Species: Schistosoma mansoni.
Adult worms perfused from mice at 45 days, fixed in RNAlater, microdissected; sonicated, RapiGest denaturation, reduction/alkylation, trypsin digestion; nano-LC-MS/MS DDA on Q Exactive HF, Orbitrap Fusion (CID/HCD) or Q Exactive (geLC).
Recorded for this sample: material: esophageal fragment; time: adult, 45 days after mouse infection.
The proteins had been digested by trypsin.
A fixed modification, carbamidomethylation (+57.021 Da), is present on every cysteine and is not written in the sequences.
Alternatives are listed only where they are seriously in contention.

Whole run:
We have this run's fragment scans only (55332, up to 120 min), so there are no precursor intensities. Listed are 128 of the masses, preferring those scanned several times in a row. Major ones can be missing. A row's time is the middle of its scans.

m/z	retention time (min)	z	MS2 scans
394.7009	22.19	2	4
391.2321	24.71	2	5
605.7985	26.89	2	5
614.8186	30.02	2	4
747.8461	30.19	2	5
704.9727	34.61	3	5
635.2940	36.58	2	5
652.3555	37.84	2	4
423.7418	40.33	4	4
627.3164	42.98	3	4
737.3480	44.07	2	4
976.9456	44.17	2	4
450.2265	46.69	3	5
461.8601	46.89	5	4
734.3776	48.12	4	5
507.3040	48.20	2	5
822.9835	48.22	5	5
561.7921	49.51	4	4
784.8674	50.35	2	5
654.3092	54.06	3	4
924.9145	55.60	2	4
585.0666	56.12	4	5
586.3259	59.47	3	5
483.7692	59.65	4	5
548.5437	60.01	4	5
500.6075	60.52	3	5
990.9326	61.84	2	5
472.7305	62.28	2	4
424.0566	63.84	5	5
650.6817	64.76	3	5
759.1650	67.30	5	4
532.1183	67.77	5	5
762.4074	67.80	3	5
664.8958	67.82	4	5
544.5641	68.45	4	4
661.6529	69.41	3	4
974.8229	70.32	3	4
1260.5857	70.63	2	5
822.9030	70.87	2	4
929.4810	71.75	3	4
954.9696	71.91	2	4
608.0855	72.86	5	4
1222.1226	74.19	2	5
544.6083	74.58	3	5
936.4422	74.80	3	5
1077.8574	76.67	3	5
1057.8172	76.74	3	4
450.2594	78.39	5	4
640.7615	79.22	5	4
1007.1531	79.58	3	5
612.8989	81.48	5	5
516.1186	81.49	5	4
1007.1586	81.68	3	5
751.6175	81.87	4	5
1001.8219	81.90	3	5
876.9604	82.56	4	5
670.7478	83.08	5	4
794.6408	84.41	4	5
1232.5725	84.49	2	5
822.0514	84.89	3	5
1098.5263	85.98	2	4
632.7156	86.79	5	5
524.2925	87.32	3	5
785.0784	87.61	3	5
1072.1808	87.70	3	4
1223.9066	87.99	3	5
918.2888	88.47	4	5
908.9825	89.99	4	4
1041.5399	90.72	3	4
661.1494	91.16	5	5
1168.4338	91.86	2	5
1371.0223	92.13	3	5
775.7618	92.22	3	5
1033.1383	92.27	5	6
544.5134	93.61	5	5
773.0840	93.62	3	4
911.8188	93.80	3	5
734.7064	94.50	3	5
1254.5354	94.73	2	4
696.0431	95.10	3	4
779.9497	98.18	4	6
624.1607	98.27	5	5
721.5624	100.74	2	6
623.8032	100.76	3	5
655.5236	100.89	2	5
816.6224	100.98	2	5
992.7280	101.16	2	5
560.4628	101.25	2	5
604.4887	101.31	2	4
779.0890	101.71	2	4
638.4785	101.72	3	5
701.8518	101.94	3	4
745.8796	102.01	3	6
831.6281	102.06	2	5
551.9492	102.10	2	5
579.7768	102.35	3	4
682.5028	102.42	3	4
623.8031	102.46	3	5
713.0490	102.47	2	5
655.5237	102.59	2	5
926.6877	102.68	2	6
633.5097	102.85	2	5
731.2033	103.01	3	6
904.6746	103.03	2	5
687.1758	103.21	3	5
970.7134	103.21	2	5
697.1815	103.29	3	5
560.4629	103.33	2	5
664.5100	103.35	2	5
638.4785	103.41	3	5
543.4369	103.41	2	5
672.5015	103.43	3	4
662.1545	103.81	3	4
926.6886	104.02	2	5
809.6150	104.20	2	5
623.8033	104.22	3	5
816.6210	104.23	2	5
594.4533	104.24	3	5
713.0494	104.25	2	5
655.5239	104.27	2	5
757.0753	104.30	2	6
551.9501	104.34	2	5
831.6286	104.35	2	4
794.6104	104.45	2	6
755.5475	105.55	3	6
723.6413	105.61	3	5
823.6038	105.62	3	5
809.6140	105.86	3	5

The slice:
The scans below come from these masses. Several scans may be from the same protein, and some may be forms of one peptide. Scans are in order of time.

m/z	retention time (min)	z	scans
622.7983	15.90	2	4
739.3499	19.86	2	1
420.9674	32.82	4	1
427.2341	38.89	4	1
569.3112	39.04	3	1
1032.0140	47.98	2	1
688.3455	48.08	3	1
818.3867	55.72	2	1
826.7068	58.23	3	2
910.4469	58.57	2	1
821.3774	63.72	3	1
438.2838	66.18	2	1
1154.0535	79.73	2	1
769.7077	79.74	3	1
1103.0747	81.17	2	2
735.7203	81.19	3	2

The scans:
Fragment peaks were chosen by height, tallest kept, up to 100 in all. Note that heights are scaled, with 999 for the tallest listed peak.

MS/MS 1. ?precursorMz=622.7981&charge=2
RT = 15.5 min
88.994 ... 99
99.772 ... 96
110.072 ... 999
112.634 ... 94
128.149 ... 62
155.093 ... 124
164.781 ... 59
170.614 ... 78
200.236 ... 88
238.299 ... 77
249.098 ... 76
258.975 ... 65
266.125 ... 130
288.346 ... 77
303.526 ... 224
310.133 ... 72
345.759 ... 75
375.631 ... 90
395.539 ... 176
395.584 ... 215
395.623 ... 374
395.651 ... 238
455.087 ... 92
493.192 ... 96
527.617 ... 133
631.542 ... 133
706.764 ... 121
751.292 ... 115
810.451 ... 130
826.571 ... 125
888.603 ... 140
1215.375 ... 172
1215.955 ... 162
Candidate: unidentified

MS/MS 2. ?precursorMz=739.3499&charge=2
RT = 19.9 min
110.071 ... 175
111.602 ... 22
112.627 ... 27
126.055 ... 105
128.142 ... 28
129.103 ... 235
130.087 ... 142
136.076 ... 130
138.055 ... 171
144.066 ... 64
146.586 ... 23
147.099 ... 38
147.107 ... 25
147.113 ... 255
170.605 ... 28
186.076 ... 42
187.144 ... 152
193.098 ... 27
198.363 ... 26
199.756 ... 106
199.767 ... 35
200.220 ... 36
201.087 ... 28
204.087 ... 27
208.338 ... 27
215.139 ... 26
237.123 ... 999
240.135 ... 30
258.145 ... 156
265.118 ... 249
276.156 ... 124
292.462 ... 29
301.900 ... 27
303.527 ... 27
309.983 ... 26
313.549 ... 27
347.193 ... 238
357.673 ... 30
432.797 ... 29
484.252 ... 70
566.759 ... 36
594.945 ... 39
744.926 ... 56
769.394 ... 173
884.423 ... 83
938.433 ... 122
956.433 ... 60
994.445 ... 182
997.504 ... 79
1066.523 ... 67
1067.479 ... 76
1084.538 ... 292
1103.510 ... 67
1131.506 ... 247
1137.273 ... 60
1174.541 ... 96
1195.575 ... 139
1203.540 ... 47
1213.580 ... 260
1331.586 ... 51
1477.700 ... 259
Candidate: TYESLDREHAEK (high)
From: Reticulocalbin-3 (A0A3Q0KJY8)
Assignments: 147.113 y1 +K, 276.156 y2 +E, 347.193 y3 +A, 484.252 y4 +H, 769.394 y6 +RE, 884.423 y7 +D, 997.504 y8 +L, 1084.538 y9 +S, 1213.580 y10 +E, 265.118 b2 +TY, 994.445 b8, 1131.506 b9 +H, 1331.586 b11 +AE, 129.103 y1-H2O, 130.087 y1-NH3, 258.145 y2-H2O, 1066.523 y9-H2O, 1195.575 y10-H2O, 237.123 a2, 1103.510 a9, 1477.700 precursor, 201.087 internal-AE, 110.071 immonium H, 136.076 immonium Y

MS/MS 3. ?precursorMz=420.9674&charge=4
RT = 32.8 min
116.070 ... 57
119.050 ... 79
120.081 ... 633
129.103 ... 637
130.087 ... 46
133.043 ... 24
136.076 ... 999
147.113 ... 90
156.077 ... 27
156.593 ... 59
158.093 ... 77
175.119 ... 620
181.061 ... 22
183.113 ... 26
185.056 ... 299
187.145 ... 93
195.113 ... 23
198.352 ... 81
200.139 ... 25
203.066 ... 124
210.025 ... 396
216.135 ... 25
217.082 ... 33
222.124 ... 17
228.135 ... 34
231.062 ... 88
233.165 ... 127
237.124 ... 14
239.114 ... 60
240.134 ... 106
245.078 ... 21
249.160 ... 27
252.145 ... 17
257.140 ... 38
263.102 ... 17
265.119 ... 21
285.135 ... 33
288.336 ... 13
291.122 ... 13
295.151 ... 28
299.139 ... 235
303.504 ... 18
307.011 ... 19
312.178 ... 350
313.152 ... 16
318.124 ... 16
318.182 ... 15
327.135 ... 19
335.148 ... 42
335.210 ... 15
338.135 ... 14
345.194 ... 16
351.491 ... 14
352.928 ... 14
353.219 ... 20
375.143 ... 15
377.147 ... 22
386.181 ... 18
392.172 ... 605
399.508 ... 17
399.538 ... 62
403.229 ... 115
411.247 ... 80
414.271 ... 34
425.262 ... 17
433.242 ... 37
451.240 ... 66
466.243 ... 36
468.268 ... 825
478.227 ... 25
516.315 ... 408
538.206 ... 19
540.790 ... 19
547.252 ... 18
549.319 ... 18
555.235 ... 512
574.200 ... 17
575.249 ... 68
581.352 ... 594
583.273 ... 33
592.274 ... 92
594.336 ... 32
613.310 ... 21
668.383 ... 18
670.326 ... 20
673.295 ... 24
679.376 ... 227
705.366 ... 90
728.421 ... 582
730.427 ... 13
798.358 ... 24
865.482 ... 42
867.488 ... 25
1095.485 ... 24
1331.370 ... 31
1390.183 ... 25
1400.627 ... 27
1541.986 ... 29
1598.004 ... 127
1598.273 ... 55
Candidate: DDEKLNTHFIGVHR (high)
From: Reticulocalbin-3 (A0A3Q0KJY8)
Assignments: 175.119 y1 +R, 312.178 y2 +H, 156.593 y2 2+, 411.247 y3 +V, 468.268 y4 +G, 581.352 y5 +I, 728.421 y6 +F, 865.482 y7 +H, 433.242 y7 2+, 540.790 y9 2+ +NT, 231.062 b2 +DD, 158.093 y1-NH3, 295.151 y2-NH3, 451.240 y4-NH3, 583.273 b5-H2O, 798.358 b7-H2O, 203.066 a2, 318.182 internal-FIG, 386.181 internal-THF, 466.243 internal-LNTH, 120.081 immonium F

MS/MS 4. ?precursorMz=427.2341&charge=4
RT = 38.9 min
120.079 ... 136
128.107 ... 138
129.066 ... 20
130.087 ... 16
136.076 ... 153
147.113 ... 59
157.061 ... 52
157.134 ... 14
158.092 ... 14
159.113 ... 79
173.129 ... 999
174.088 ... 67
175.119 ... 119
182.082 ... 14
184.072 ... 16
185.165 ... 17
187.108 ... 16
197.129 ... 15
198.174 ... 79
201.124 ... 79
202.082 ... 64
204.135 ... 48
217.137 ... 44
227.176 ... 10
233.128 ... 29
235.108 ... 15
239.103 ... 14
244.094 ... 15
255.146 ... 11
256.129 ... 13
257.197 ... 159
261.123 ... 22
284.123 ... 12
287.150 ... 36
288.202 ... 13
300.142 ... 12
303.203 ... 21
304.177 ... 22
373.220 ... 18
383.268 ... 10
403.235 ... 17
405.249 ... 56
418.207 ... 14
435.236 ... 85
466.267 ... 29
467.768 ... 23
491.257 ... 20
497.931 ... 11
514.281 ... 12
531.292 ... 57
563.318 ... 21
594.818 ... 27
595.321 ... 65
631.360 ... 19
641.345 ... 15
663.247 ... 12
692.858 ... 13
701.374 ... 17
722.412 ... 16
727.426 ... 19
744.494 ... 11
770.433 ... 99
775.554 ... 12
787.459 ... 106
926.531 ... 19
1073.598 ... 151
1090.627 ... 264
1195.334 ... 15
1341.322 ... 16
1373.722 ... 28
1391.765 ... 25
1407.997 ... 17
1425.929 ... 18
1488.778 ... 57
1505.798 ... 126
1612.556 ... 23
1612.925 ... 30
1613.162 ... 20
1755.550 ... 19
Candidate: SINSVDFRPVRPYR (fairly high)
From: WD-repeat protein, putative (A0A3Q0KHR2)
Assignments: 175.119 y1 +R, 435.236 y3 +PY, 787.459 y6 +PVR, 1090.627 y8 +FR, 1391.765 y11 +SVD, 1505.798 y12 +N, 201.124 b2 +SI, 158.092 y1-NH3, 418.207 y3-NH3, 770.433 y6-NH3, 926.531 y7-NH3, 1073.598 y8-NH3, 594.818 y9-NH3 2+, 1488.778 y12-NH3, 173.129 a2, 159.113 internal-SV-CO, 174.088 internal-NS-CO, 184.072 internal-NS-H2O, 187.108 internal-SV, 197.129 internal-PV, 202.082 internal-NS, 233.128 internal-PY-CO, 261.123 internal-PY, 304.177 internal-FR, 120.079 immonium F, 136.076 immonium Y

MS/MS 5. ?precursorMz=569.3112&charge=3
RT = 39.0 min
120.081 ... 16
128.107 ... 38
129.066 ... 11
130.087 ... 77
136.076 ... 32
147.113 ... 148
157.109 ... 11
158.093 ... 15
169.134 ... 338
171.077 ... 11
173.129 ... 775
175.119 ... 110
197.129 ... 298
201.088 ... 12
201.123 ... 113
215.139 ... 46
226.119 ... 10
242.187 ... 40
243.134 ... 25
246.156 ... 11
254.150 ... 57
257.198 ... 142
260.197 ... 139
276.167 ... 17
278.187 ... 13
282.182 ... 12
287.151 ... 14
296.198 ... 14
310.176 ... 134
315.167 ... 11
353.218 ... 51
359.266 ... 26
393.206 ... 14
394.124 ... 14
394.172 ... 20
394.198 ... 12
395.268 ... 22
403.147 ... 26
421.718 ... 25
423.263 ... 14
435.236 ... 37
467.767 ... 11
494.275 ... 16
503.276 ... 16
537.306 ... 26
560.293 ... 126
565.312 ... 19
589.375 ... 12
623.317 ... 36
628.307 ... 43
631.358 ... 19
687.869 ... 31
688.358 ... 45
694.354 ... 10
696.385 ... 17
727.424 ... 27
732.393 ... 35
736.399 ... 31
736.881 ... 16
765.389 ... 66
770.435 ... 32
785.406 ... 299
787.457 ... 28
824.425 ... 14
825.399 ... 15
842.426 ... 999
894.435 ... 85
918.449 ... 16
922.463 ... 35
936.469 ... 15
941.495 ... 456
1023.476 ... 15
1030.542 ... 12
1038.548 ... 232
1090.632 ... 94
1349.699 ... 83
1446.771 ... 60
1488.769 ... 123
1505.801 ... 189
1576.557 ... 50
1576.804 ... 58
Same neutral mass as scan 4, in a different charge state and at about the same time. The peaks in common include scan 4's b2, y1, y3, y6, y8 and y12.
Candidate: SINSVDFRPVRPYR (fairly high)
From: WD-repeat protein, putative (A0A3Q0KHR2)
Assignments: 175.119 y1 +R, 435.236 y3 +PY, 787.457 y6 +PVR, 1090.632 y8 +FR, 696.385 y11 2+ +SVD, 1505.801 y12 +N, 201.123 b2 +SI, 315.167 b3 +N, 157.109 y1-H2O, 158.093 y1-NH3, 770.435 y6-NH3, 537.306 y8-NH3 2+, 687.869 y11-NH3 2+, 1488.769 y12-NH3, 173.129 a2, 120.081 immonium F, 136.076 immonium Y

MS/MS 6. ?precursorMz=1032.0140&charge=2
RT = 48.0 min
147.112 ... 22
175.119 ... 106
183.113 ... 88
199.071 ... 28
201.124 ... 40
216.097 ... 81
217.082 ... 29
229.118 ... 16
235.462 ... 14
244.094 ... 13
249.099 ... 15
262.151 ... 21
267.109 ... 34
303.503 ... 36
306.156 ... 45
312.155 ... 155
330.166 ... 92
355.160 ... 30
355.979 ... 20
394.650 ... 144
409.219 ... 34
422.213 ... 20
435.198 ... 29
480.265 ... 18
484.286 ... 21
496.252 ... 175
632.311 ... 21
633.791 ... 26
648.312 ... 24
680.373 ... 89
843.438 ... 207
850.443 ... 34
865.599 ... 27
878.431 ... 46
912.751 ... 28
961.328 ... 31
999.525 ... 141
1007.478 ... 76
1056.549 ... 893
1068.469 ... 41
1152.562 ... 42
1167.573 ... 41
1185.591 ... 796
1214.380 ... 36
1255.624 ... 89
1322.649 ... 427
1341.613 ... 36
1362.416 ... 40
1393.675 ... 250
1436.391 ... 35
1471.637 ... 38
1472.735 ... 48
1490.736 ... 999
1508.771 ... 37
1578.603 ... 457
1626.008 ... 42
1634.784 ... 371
Candidate: LSEVGSPAHEGGVYAISFSR (high)
From: WD-repeat protein, putative (A0A3Q0KHR2)
Assignments: 175.119 y1 +R, 262.151 y2 +S, 409.219 y3 +F, 496.252 y4 +S, 680.373 y6 +AI, 843.438 y7 +Y, 999.525 y9 +GV, 1056.549 y10 +G, 1185.591 y11 +E, 1322.649 y12 +H, 1393.675 y13 +A, 1490.736 y14 +P, 1634.784 y16 +GS, 201.124 b2 +LS, 330.166 b3 +E, 878.431 b9, 1007.478 b10 +E, 1167.573 y11-H2O, 1472.735 y14-H2O, 183.113 b2-H2O, 312.155 b3-H2O, 850.443 a9, 199.071 internal-SE-H2O, 217.082 internal-SE, 229.118 internal-EV, 244.094 internal-EGG, 249.099 internal-HE-H2O, 267.109 internal-HE, 306.156 internal-PAH, 435.198 internal-PAHE

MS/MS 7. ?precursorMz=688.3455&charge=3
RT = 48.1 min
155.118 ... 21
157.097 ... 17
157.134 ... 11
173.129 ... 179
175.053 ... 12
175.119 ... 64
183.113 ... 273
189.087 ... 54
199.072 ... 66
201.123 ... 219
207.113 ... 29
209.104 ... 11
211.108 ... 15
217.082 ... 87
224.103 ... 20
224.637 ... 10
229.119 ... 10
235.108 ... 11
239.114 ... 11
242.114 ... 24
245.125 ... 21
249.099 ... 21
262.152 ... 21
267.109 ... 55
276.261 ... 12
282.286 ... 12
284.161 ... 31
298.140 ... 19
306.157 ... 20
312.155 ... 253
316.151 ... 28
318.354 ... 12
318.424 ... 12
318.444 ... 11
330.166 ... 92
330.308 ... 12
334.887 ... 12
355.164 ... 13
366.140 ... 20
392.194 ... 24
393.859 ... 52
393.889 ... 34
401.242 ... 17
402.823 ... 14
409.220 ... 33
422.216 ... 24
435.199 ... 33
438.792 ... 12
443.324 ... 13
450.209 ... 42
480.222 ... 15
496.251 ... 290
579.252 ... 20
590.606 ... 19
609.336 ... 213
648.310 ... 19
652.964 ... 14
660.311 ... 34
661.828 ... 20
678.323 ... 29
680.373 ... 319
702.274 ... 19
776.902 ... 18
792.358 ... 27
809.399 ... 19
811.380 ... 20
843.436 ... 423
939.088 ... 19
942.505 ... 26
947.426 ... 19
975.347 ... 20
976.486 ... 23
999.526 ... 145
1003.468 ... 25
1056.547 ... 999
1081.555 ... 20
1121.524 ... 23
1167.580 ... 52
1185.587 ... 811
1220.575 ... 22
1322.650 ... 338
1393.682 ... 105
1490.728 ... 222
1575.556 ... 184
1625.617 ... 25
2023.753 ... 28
Same neutral mass as scan 6, in a different charge state and at about the same time. Recurring here: that scan's y6, y7, y9, y10, y11, y12, y13 and y14.
Candidate: LSEVGSPAHEGGVYAISFSR (high)
From: WD-repeat protein, putative (A0A3Q0KHR2)
Assignments: 175.119 y1 +R, 262.152 y2 +S, 409.220 y3 +F, 496.251 y4 +S, 609.336 y5 +I, 680.373 y6 +A, 843.436 y7 +Y, 942.505 y8 +V, 999.526 y9 +G, 1056.547 y10 +G, 1185.587 y11 +E, 1322.650 y12 +H, 661.828 y12 2+, 1393.682 y13 +A, 1490.728 y14 +P, 201.123 b2 +LS, 330.166 b3 +E, 1121.524 b12, 245.125 y2-NH3, 392.194 y3-NH3, 1167.580 y11-H2O, 183.113 b2-H2O, 312.155 b3-H2O, 173.129 a2, 157.097 internal-VG, 189.087 internal-SE-CO, 199.072 internal-SE-H2O, 207.113 internal-YA-CO, 209.104 internal-AH, 211.108 internal-EV-H2O, 217.082 internal-SE, 224.103 internal-GSP-H2O, 229.119 internal-EV, 235.108 internal-YA, 239.114 internal-HE-CO, 242.114 internal-GSP, 249.099 internal-HE-H2O, 267.109 internal-HE, 298.140 internal-SEV-H2O, 306.157 internal-PAH, 316.151 internal-SEV, 435.199 internal-PAHE

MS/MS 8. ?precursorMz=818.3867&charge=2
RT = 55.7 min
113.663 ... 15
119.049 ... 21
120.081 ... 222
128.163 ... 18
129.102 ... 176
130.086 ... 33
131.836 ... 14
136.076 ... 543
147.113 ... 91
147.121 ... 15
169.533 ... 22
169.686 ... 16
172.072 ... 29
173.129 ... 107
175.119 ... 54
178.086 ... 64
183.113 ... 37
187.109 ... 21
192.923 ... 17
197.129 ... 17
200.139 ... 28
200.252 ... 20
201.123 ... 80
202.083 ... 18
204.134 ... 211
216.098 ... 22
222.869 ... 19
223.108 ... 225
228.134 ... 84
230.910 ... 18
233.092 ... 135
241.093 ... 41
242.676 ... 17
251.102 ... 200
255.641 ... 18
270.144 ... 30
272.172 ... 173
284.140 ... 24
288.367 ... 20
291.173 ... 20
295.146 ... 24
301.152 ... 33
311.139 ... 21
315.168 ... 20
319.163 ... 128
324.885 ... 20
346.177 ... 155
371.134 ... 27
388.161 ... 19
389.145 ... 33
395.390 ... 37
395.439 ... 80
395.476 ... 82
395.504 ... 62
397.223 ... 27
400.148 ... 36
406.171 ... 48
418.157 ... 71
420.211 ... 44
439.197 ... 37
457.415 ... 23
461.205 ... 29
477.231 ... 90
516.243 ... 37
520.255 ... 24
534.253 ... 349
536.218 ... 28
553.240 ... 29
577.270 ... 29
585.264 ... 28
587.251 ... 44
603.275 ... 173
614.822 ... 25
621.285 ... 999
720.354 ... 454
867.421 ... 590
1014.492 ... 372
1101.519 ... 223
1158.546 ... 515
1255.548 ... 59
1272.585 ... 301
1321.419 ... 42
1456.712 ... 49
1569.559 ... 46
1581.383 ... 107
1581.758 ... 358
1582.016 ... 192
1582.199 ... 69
Candidate: YSLNGSFFVSGGTDGK (high)
From: WD-repeat protein, putative (A0A3Q0KHR2)
Assignments: 147.113 y1 +K, 204.134 y2 +G, 319.163 y3 +D, 420.211 y4 +T, 477.231 y5 +G, 534.253 y6 +G, 621.285 y7 +S, 720.354 y8 +V, 867.421 y9 +F, 1014.492 y10 +F, 1101.519 y11 +S, 1158.546 y12 +G, 1272.585 y13 +N, 251.102 b2 +YS, 129.102 y1-H2O, 130.086 y1-NH3, 187.109 y2-NH3, 301.152 y3-H2O, 516.243 y6-H2O, 603.275 y7-H2O, 233.092 b2-H2O, 346.177 b3-H2O, 461.205 b4-NH3, 223.108 a2, 172.072 internal-NG, 173.129 internal-SL-CO, 183.113 internal-SL-H2O, 200.139 internal-LN-CO, 201.123 internal-SL, 202.083 internal-SGG, 216.098 internal-GGT, 228.134 internal-LN, 295.146 internal-FF, 315.168 internal-SLN, 406.171 internal-NGSF, 439.197 internal-GSFF, 120.081 immonium F, 136.076 immonium Y

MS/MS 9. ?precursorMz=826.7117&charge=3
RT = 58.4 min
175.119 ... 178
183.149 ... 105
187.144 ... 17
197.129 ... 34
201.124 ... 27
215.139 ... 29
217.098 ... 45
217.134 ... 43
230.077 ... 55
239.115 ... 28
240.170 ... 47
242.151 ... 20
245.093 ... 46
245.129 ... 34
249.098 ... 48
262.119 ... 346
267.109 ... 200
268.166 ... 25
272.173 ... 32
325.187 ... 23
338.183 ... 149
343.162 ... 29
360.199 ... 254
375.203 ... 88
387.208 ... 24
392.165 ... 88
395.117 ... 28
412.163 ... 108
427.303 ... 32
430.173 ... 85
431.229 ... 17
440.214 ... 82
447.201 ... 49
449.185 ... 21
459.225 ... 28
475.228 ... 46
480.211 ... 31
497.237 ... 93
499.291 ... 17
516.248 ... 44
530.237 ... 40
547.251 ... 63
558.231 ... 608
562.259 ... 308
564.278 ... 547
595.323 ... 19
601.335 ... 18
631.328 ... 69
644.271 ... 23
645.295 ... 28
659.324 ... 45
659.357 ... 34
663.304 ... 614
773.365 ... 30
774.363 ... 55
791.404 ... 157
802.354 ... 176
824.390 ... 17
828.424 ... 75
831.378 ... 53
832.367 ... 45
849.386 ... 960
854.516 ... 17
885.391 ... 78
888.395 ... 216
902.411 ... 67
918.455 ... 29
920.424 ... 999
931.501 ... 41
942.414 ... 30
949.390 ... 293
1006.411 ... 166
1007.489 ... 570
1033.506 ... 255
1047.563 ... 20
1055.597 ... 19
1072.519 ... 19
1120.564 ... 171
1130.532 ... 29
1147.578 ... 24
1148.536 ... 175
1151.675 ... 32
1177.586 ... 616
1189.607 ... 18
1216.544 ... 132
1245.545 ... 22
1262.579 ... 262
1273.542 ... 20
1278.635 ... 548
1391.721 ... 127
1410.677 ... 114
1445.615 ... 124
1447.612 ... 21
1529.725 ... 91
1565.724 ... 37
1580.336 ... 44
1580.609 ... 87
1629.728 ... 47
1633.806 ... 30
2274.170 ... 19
Candidate: HEYQPFM[Oxidation]GPINDLAWTSDNAR (high)
From: WD-repeat protein, putative (A0A3Q0KHR2)
Assignments: 175.119 y1 +R, 360.199 y3 +NA, 475.228 y4 +D, 562.259 y5 +S, 663.304 y6 +T, 849.386 y7 +W, 920.424 y8 +A, 1033.506 y9 +L, 1148.536 y10 +D, 1262.579 y11 +N, 1529.725 y14 +GPI, 267.109 b2 +HE, 430.173 b3 +Y, 558.231 b4 +Q, 802.354 b6 +PF, 949.390 b7 +M[Oxidation], 1006.411 b8 +G, 1216.544 b10 +PI, 1445.615 b12 +ND, 1629.728 b14 +LA, 645.295 y6-H2O, 831.378 y7-H2O, 832.367 y7-NH3, 902.411 y8-H2O, 1130.532 y10-H2O, 1245.545 y11-NH3, 249.098 b2-H2O, 412.163 b3-H2O, 885.391 b7-CH4SO, 942.414 b8-CH4SO, 239.115 a2, 530.237 a4, 774.363 a6, 217.134 internal-PF-CO, 230.077 internal-ND, 245.129 internal-PF, 268.166 internal-GPI, 325.187 internal-PIN, 343.162 internal-IND, 392.165 internal-PFM[Oxidation], 440.214 internal-PIND, 449.185 internal-PFM[Oxidation]G, 659.324 internal-PFM[Oxidation]GPI
Probable second peptide in the scan: FNLTGLSEQVPEYR, charge 2, m/z 826.92; its peaks: 262.119 b2, 338.183 y2, 375.203 b3, 564.278 y4, 791.404 y6, 1120.564 y9, 1177.586 y10, 1278.635 y11, 1391.721 y12

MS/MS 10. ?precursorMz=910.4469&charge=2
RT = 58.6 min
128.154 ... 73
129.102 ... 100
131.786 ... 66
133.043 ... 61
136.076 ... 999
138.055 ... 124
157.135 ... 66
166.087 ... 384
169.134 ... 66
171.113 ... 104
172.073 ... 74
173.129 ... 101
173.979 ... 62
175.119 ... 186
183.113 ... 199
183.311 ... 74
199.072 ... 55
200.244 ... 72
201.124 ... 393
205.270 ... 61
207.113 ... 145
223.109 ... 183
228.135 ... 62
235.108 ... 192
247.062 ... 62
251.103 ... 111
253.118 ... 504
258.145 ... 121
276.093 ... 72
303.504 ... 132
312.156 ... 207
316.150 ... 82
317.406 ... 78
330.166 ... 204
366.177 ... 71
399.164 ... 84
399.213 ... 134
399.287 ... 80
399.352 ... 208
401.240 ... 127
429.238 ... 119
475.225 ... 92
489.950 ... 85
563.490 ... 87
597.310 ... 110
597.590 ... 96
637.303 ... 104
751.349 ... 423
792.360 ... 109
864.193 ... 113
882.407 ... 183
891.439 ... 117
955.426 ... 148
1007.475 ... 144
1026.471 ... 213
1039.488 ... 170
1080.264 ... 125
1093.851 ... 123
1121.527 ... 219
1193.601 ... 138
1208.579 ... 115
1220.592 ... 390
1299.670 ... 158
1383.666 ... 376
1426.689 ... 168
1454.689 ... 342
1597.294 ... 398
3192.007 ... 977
Compared with scan 6, this peptide measures about 243.13 Da lighter. Shared peaks include that scan's b2, b3 and b10. Shifted by that mass: scan 6's y3 to 166.087 (y1 here), y4 to 253.118 (y2 here).
Candidate: LSEVGSPAHEGGVYAISF (high)
From: WD-repeat protein, putative (A0A3Q0KHR2)
Assignments: 166.087 y1 +F, 253.118 y2 +S, 201.124 b2 +LS, 330.166 b3 +E, 429.238 b4 +V, 1007.475 b10, 1121.527 b12 +GG, 1220.592 b13 +V, 1383.666 b14 +Y, 1454.689 b15 +A, 235.108 y2-H2O, 183.113 b2-H2O, 312.156 b3-H2O, 173.129 a2, 401.240 a4, 1426.689 a15, 316.150 internal-SEV, 136.076 immonium Y

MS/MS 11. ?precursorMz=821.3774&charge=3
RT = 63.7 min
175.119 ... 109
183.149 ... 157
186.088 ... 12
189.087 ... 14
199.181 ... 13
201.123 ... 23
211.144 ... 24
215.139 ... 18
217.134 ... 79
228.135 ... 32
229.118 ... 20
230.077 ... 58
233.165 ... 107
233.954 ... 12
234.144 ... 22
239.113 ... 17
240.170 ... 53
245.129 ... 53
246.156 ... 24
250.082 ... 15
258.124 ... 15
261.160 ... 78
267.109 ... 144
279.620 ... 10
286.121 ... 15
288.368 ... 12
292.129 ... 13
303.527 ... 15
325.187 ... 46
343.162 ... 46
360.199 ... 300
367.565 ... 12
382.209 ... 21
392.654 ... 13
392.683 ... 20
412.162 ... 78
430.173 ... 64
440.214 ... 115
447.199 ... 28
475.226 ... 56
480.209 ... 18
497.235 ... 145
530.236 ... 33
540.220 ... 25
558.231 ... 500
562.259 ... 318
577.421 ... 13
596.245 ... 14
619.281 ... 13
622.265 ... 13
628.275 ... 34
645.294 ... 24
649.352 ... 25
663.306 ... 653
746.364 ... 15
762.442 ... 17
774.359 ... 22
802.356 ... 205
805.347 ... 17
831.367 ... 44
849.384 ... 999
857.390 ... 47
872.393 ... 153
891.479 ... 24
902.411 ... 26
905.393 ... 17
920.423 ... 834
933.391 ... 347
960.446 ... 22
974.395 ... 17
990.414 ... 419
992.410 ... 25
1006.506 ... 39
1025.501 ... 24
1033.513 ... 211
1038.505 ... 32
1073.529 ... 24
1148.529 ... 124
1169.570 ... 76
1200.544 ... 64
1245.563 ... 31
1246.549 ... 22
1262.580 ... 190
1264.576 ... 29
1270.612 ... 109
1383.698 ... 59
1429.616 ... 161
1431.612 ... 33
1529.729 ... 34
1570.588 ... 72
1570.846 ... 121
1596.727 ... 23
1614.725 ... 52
Against scan 9, this peptide measures about 16.00 Da lighter. The peaks in common include that scan's y5, y6, y7, y8, y9, y10, y11 and y14. Shifted by that mass: scan 9's b7 to 933.391, b8 to 990.414, b10 to 1200.544, b12 to 1429.616.
Candidate: HEYQPFMGPINDLAWTSDNAR (high)
From: WD-repeat protein, putative (A0A3Q0KHR2)
Assignments: 175.119 y1 +R, 246.156 y2 +A, 360.199 y3 +N, 475.226 y4 +D, 562.259 y5 +S, 663.306 y6 +T, 849.384 y7 +W, 920.423 y8 +A, 1033.513 y9 +L, 1148.529 y10 +D, 1262.580 y11 +N, 1529.729 y14 +GPI, 267.109 b2 +HE, 430.173 b3 +Y, 558.231 b4 +Q, 279.620 b4 2+, 802.356 b6 +PF, 933.391 b7 +M, 990.414 b8 +G, 1200.544 b10 +PI, 1429.616 b12 +ND, 645.294 y6-H2O, 831.367 y7-H2O, 902.411 y8-H2O, 412.162 b3-H2O, 540.220 b4-H2O, 1596.727 b14-NH3, 239.113 a2, 530.236 a4, 774.359 a6, 905.393 a7, 183.149 internal-PI-CO, 186.088 internal-NA, 189.087 internal-TS, 201.123 internal-DL-CO, 211.144 internal-PI, 217.134 internal-PF-CO, 228.135 internal-IN, 229.118 internal-DL, 230.077 internal-ND, 245.129 internal-PF, 258.124 internal-AW, 286.121 internal-MGP, 292.129 internal-YQ, 325.187 internal-PIN, 343.162 internal-IND, 382.209 internal-GPIN, 440.214 internal-PIND

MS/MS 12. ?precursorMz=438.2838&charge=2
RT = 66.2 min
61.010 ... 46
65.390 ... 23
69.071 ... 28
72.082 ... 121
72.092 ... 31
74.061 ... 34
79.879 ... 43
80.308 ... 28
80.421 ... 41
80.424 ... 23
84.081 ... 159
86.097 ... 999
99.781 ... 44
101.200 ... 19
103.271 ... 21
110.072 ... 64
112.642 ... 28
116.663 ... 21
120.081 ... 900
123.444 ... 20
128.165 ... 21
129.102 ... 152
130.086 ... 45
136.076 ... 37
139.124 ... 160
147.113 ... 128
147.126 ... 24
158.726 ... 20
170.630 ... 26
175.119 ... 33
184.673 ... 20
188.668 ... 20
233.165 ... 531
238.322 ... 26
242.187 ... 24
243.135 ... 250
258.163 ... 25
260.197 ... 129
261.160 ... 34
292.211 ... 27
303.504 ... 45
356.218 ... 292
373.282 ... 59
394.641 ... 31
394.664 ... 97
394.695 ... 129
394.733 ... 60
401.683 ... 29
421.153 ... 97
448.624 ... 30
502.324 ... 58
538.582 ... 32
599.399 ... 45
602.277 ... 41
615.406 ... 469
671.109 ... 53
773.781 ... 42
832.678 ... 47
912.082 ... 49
Candidate: FILELLK (fairly high)
From: Reticulocalbin-3 (A0A3Q0KJY8)
Assignments: 147.113 y1 +K, 260.197 y2 +L, 373.282 y3 +L, 502.324 y4 +E, 615.406 y5 +L, 261.160 b2 +FI, 129.102 y1-H2O, 130.086 y1-NH3, 242.187 y2-H2O, 233.165 a2, 243.135 internal-LE, 356.218 internal-ILE, 84.081 immonium K-NH3, 86.097 immonium L/I, 120.081 immonium F

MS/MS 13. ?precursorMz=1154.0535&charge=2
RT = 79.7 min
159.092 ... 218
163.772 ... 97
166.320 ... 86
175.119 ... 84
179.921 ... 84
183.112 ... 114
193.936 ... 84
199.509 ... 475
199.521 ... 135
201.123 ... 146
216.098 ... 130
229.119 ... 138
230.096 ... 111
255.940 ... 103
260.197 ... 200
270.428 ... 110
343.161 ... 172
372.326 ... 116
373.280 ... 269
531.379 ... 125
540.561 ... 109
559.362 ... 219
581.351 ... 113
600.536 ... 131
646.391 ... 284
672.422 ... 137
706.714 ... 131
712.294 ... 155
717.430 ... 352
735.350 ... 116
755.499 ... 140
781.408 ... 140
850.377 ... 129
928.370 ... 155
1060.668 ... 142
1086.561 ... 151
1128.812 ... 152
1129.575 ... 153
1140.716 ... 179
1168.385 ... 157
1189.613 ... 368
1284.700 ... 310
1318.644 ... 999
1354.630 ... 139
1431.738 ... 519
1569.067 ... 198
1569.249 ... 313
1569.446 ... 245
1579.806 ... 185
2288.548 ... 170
Candidate: IDTNNNGFIEDDELASWILK (fairly high)
From: Reticulocalbin-3 (A0A3Q0KJY8)
Assignments: 260.197 y2 +LK, 373.280 y3 +I, 559.362 y4 +W, 646.391 y5 +S, 717.430 y6 +A, 1189.613 y10, 1318.644 y11 +E, 1431.738 y12 +I, 229.119 b2 +ID, 712.294 b7-NH3, 201.123 a2, 216.098 internal-TN, 159.092 immonium W

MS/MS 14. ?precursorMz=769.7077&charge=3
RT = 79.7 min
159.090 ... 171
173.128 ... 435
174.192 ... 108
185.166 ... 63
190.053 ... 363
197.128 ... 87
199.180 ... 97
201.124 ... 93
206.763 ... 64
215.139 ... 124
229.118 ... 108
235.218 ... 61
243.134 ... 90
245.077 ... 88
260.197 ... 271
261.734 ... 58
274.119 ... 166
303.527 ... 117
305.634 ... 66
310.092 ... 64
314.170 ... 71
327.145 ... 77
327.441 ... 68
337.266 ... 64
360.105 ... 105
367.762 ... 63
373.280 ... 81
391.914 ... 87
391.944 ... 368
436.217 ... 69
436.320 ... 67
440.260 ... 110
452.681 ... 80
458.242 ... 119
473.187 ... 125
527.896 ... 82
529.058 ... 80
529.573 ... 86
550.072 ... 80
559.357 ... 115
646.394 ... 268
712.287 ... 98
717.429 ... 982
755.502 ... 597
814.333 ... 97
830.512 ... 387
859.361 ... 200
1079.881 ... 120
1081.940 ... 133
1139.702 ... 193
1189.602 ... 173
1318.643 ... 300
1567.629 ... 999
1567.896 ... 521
Same neutral mass as scan 13, at another charge and at about the same time. The peaks in common include scan 13's b2, y2, y3, y4, y5, y6, y10 and y11.
Candidate: IDTNNNGFIEDDELASWILK (fairly high)
From: Reticulocalbin-3 (A0A3Q0KJY8)
Assignments: 260.197 y2 +LK, 373.280 y3 +I, 559.357 y4 +W, 646.394 y5 +S, 717.429 y6 +A, 830.512 y7 +L, 1189.602 y10 +DDE, 1318.643 y11 +E, 229.118 b2 +ID, 712.287 b7-NH3, 859.361 b8-NH3, 201.124 a2, 314.170 internal-ELA, 360.105 internal-EDD, 458.242 internal-LASW, 473.187 internal-IEDD, 159.090 immonium W

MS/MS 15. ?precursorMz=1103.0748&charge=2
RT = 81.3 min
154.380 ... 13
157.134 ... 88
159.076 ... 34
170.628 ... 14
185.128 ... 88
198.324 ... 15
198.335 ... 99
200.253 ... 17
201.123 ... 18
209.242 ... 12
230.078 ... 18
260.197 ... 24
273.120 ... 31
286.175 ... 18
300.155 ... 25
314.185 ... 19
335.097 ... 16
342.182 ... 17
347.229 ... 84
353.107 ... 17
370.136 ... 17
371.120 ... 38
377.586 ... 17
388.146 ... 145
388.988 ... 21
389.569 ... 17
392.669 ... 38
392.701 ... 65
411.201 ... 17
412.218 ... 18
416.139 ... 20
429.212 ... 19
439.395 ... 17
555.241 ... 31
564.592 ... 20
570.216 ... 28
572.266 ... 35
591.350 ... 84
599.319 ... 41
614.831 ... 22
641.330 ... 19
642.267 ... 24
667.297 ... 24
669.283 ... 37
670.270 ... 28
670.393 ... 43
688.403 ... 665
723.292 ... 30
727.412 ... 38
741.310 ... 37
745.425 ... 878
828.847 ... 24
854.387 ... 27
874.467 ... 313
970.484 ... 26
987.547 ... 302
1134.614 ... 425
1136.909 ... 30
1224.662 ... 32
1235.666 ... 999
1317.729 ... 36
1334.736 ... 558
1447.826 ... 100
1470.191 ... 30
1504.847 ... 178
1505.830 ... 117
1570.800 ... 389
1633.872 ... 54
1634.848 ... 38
Candidate: AITGNDEGLVTFLEGPPFSLK (high)
From: WD-repeat protein, putative (A0A3Q0KHR2)
Assignments: 260.197 y2 +LK, 347.229 y3 +S, 591.350 y5 +PF, 688.403 y6 +P, 745.425 y7 +G, 874.467 y8 +E, 987.547 y9 +L, 1134.614 y10 +F, 1235.666 y11 +T, 1334.736 y12 +V, 1447.826 y13 +L, 1504.847 y14 +G, 1633.872 y15 +E, 185.128 b2 +AI, 286.175 b3 +T, 572.266 b6 +GND, 970.484 b10, 670.393 y6-H2O, 727.412 y7-H2O, 555.241 b6-NH3, 741.310 b8-NH3, 854.387 b9-NH3, 157.134 a2, 159.076 internal-TG, 201.123 internal-VT, 230.078 internal-ND, 273.120 internal-TGN, 300.155 internal-EGL, 342.182 internal-PPF, 388.146 internal-TGND, 416.139 internal-GNDE, 429.212 internal-PPFS

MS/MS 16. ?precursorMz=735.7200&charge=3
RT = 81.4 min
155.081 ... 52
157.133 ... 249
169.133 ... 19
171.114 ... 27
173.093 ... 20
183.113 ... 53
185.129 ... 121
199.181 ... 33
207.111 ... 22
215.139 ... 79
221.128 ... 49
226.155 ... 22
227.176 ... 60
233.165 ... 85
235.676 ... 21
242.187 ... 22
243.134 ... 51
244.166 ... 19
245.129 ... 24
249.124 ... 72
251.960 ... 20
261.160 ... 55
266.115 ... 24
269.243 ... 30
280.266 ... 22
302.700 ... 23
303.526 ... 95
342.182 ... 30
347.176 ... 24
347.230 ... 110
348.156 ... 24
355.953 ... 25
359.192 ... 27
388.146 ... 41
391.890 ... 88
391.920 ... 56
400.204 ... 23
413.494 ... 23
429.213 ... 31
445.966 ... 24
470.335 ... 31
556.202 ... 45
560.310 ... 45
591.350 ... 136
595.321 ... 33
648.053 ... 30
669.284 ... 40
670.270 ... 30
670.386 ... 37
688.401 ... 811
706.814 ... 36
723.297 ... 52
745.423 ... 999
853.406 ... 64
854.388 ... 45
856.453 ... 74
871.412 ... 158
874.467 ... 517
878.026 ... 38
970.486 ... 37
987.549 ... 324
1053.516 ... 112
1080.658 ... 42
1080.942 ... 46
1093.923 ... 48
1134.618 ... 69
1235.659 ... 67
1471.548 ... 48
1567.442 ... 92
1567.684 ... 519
The same neutral mass as scan 15, at another charge and at about the same time. Recurring here: scan 15's y3, y5, y6, y7, y8, y9, y10 and y11.
Candidate: AITGNDEGLVTFLEGPPFSLK (high)
From: WD-repeat protein, putative (A0A3Q0KHR2)
Assignments: 347.230 y3 +SLK, 591.350 y5 +PF, 688.401 y6 +P, 745.423 y7 +G, 874.467 y8 +E, 987.549 y9 +L, 1134.618 y10 +F, 1235.659 y11 +T, 185.129 b2 +AI, 871.412 b9, 970.486 b10 +V, 242.187 y2-H2O, 670.386 y6-H2O, 856.453 y8-H2O, 853.406 b9-H2O, 854.388 b9-NH3, 1053.516 b11-H2O, 157.133 a2, 155.081 internal-GP, 171.114 internal-GL, 215.139 internal-IT, 221.128 internal-TF-CO, 233.165 internal-FL-CO, 243.134 internal-LE, 245.129 internal-PF, 249.124 internal-TF, 261.160 internal-FL, 342.182 internal-PPF, 388.146 internal-TGND, 429.213 internal-PPFS

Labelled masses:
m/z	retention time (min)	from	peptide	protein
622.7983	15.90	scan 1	no label	-
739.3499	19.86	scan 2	TYESLDREHAEK	Reticulocalbin-3 (A0A3Q0KJY8)
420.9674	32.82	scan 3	DDEKLNTHFIGVHR	Reticulocalbin-3 (A0A3Q0KJY8)
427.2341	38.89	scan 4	SINSVDFRPVRPYR	WD-repeat protein, putative (A0A3Q0KHR2)
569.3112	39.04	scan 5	SINSVDFRPVRPYR	WD-repeat protein, putative (A0A3Q0KHR2)
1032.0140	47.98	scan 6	LSEVGSPAHEGGVYAISFSR	WD-repeat protein, putative (A0A3Q0KHR2)
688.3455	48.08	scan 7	LSEVGSPAHEGGVYAISFSR	WD-repeat protein, putative (A0A3Q0KHR2)
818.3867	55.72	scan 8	YSLNGSFFVSGGTDGK	WD-repeat protein, putative (A0A3Q0KHR2)
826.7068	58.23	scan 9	HEYQPFM[Oxidation]GPINDLAWTSDNAR	WD-repeat protein, putative (A0A3Q0KHR2)
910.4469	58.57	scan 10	LSEVGSPAHEGGVYAISF	WD-repeat protein, putative (A0A3Q0KHR2)
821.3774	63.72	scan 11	HEYQPFMGPINDLAWTSDNAR	WD-repeat protein, putative (A0A3Q0KHR2)
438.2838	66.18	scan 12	FILELLK	Reticulocalbin-3 (A0A3Q0KJY8)
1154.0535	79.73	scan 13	IDTNNNGFIEDDELASWILK	Reticulocalbin-3 (A0A3Q0KJY8)
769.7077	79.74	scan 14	IDTNNNGFIEDDELASWILK	Reticulocalbin-3 (A0A3Q0KJY8)
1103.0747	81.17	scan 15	AITGNDEGLVTFLEGPPFSLK	WD-repeat protein, putative (A0A3Q0KHR2)
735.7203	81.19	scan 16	AITGNDEGLVTFLEGPPFSLK	WD-repeat protein, putative (A0A3Q0KHR2)

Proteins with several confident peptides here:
- Scans 2, 3, 12, 13 and 14: 4 peptides of Reticulocalbin-3 (A0A3Q0KJY8). These scans cover residues 16-29, 51-82 and 123-129 of its 281 residues.
- Scans 4, 5, 6, 7, 8, 9, 10, 11, 15 and 16: 6 peptides of WD-repeat protein, putative (A0A3Q0KHR2). These scans cover residues 95-115, 147-181, 196-211 and 223-242 of its 620 residues.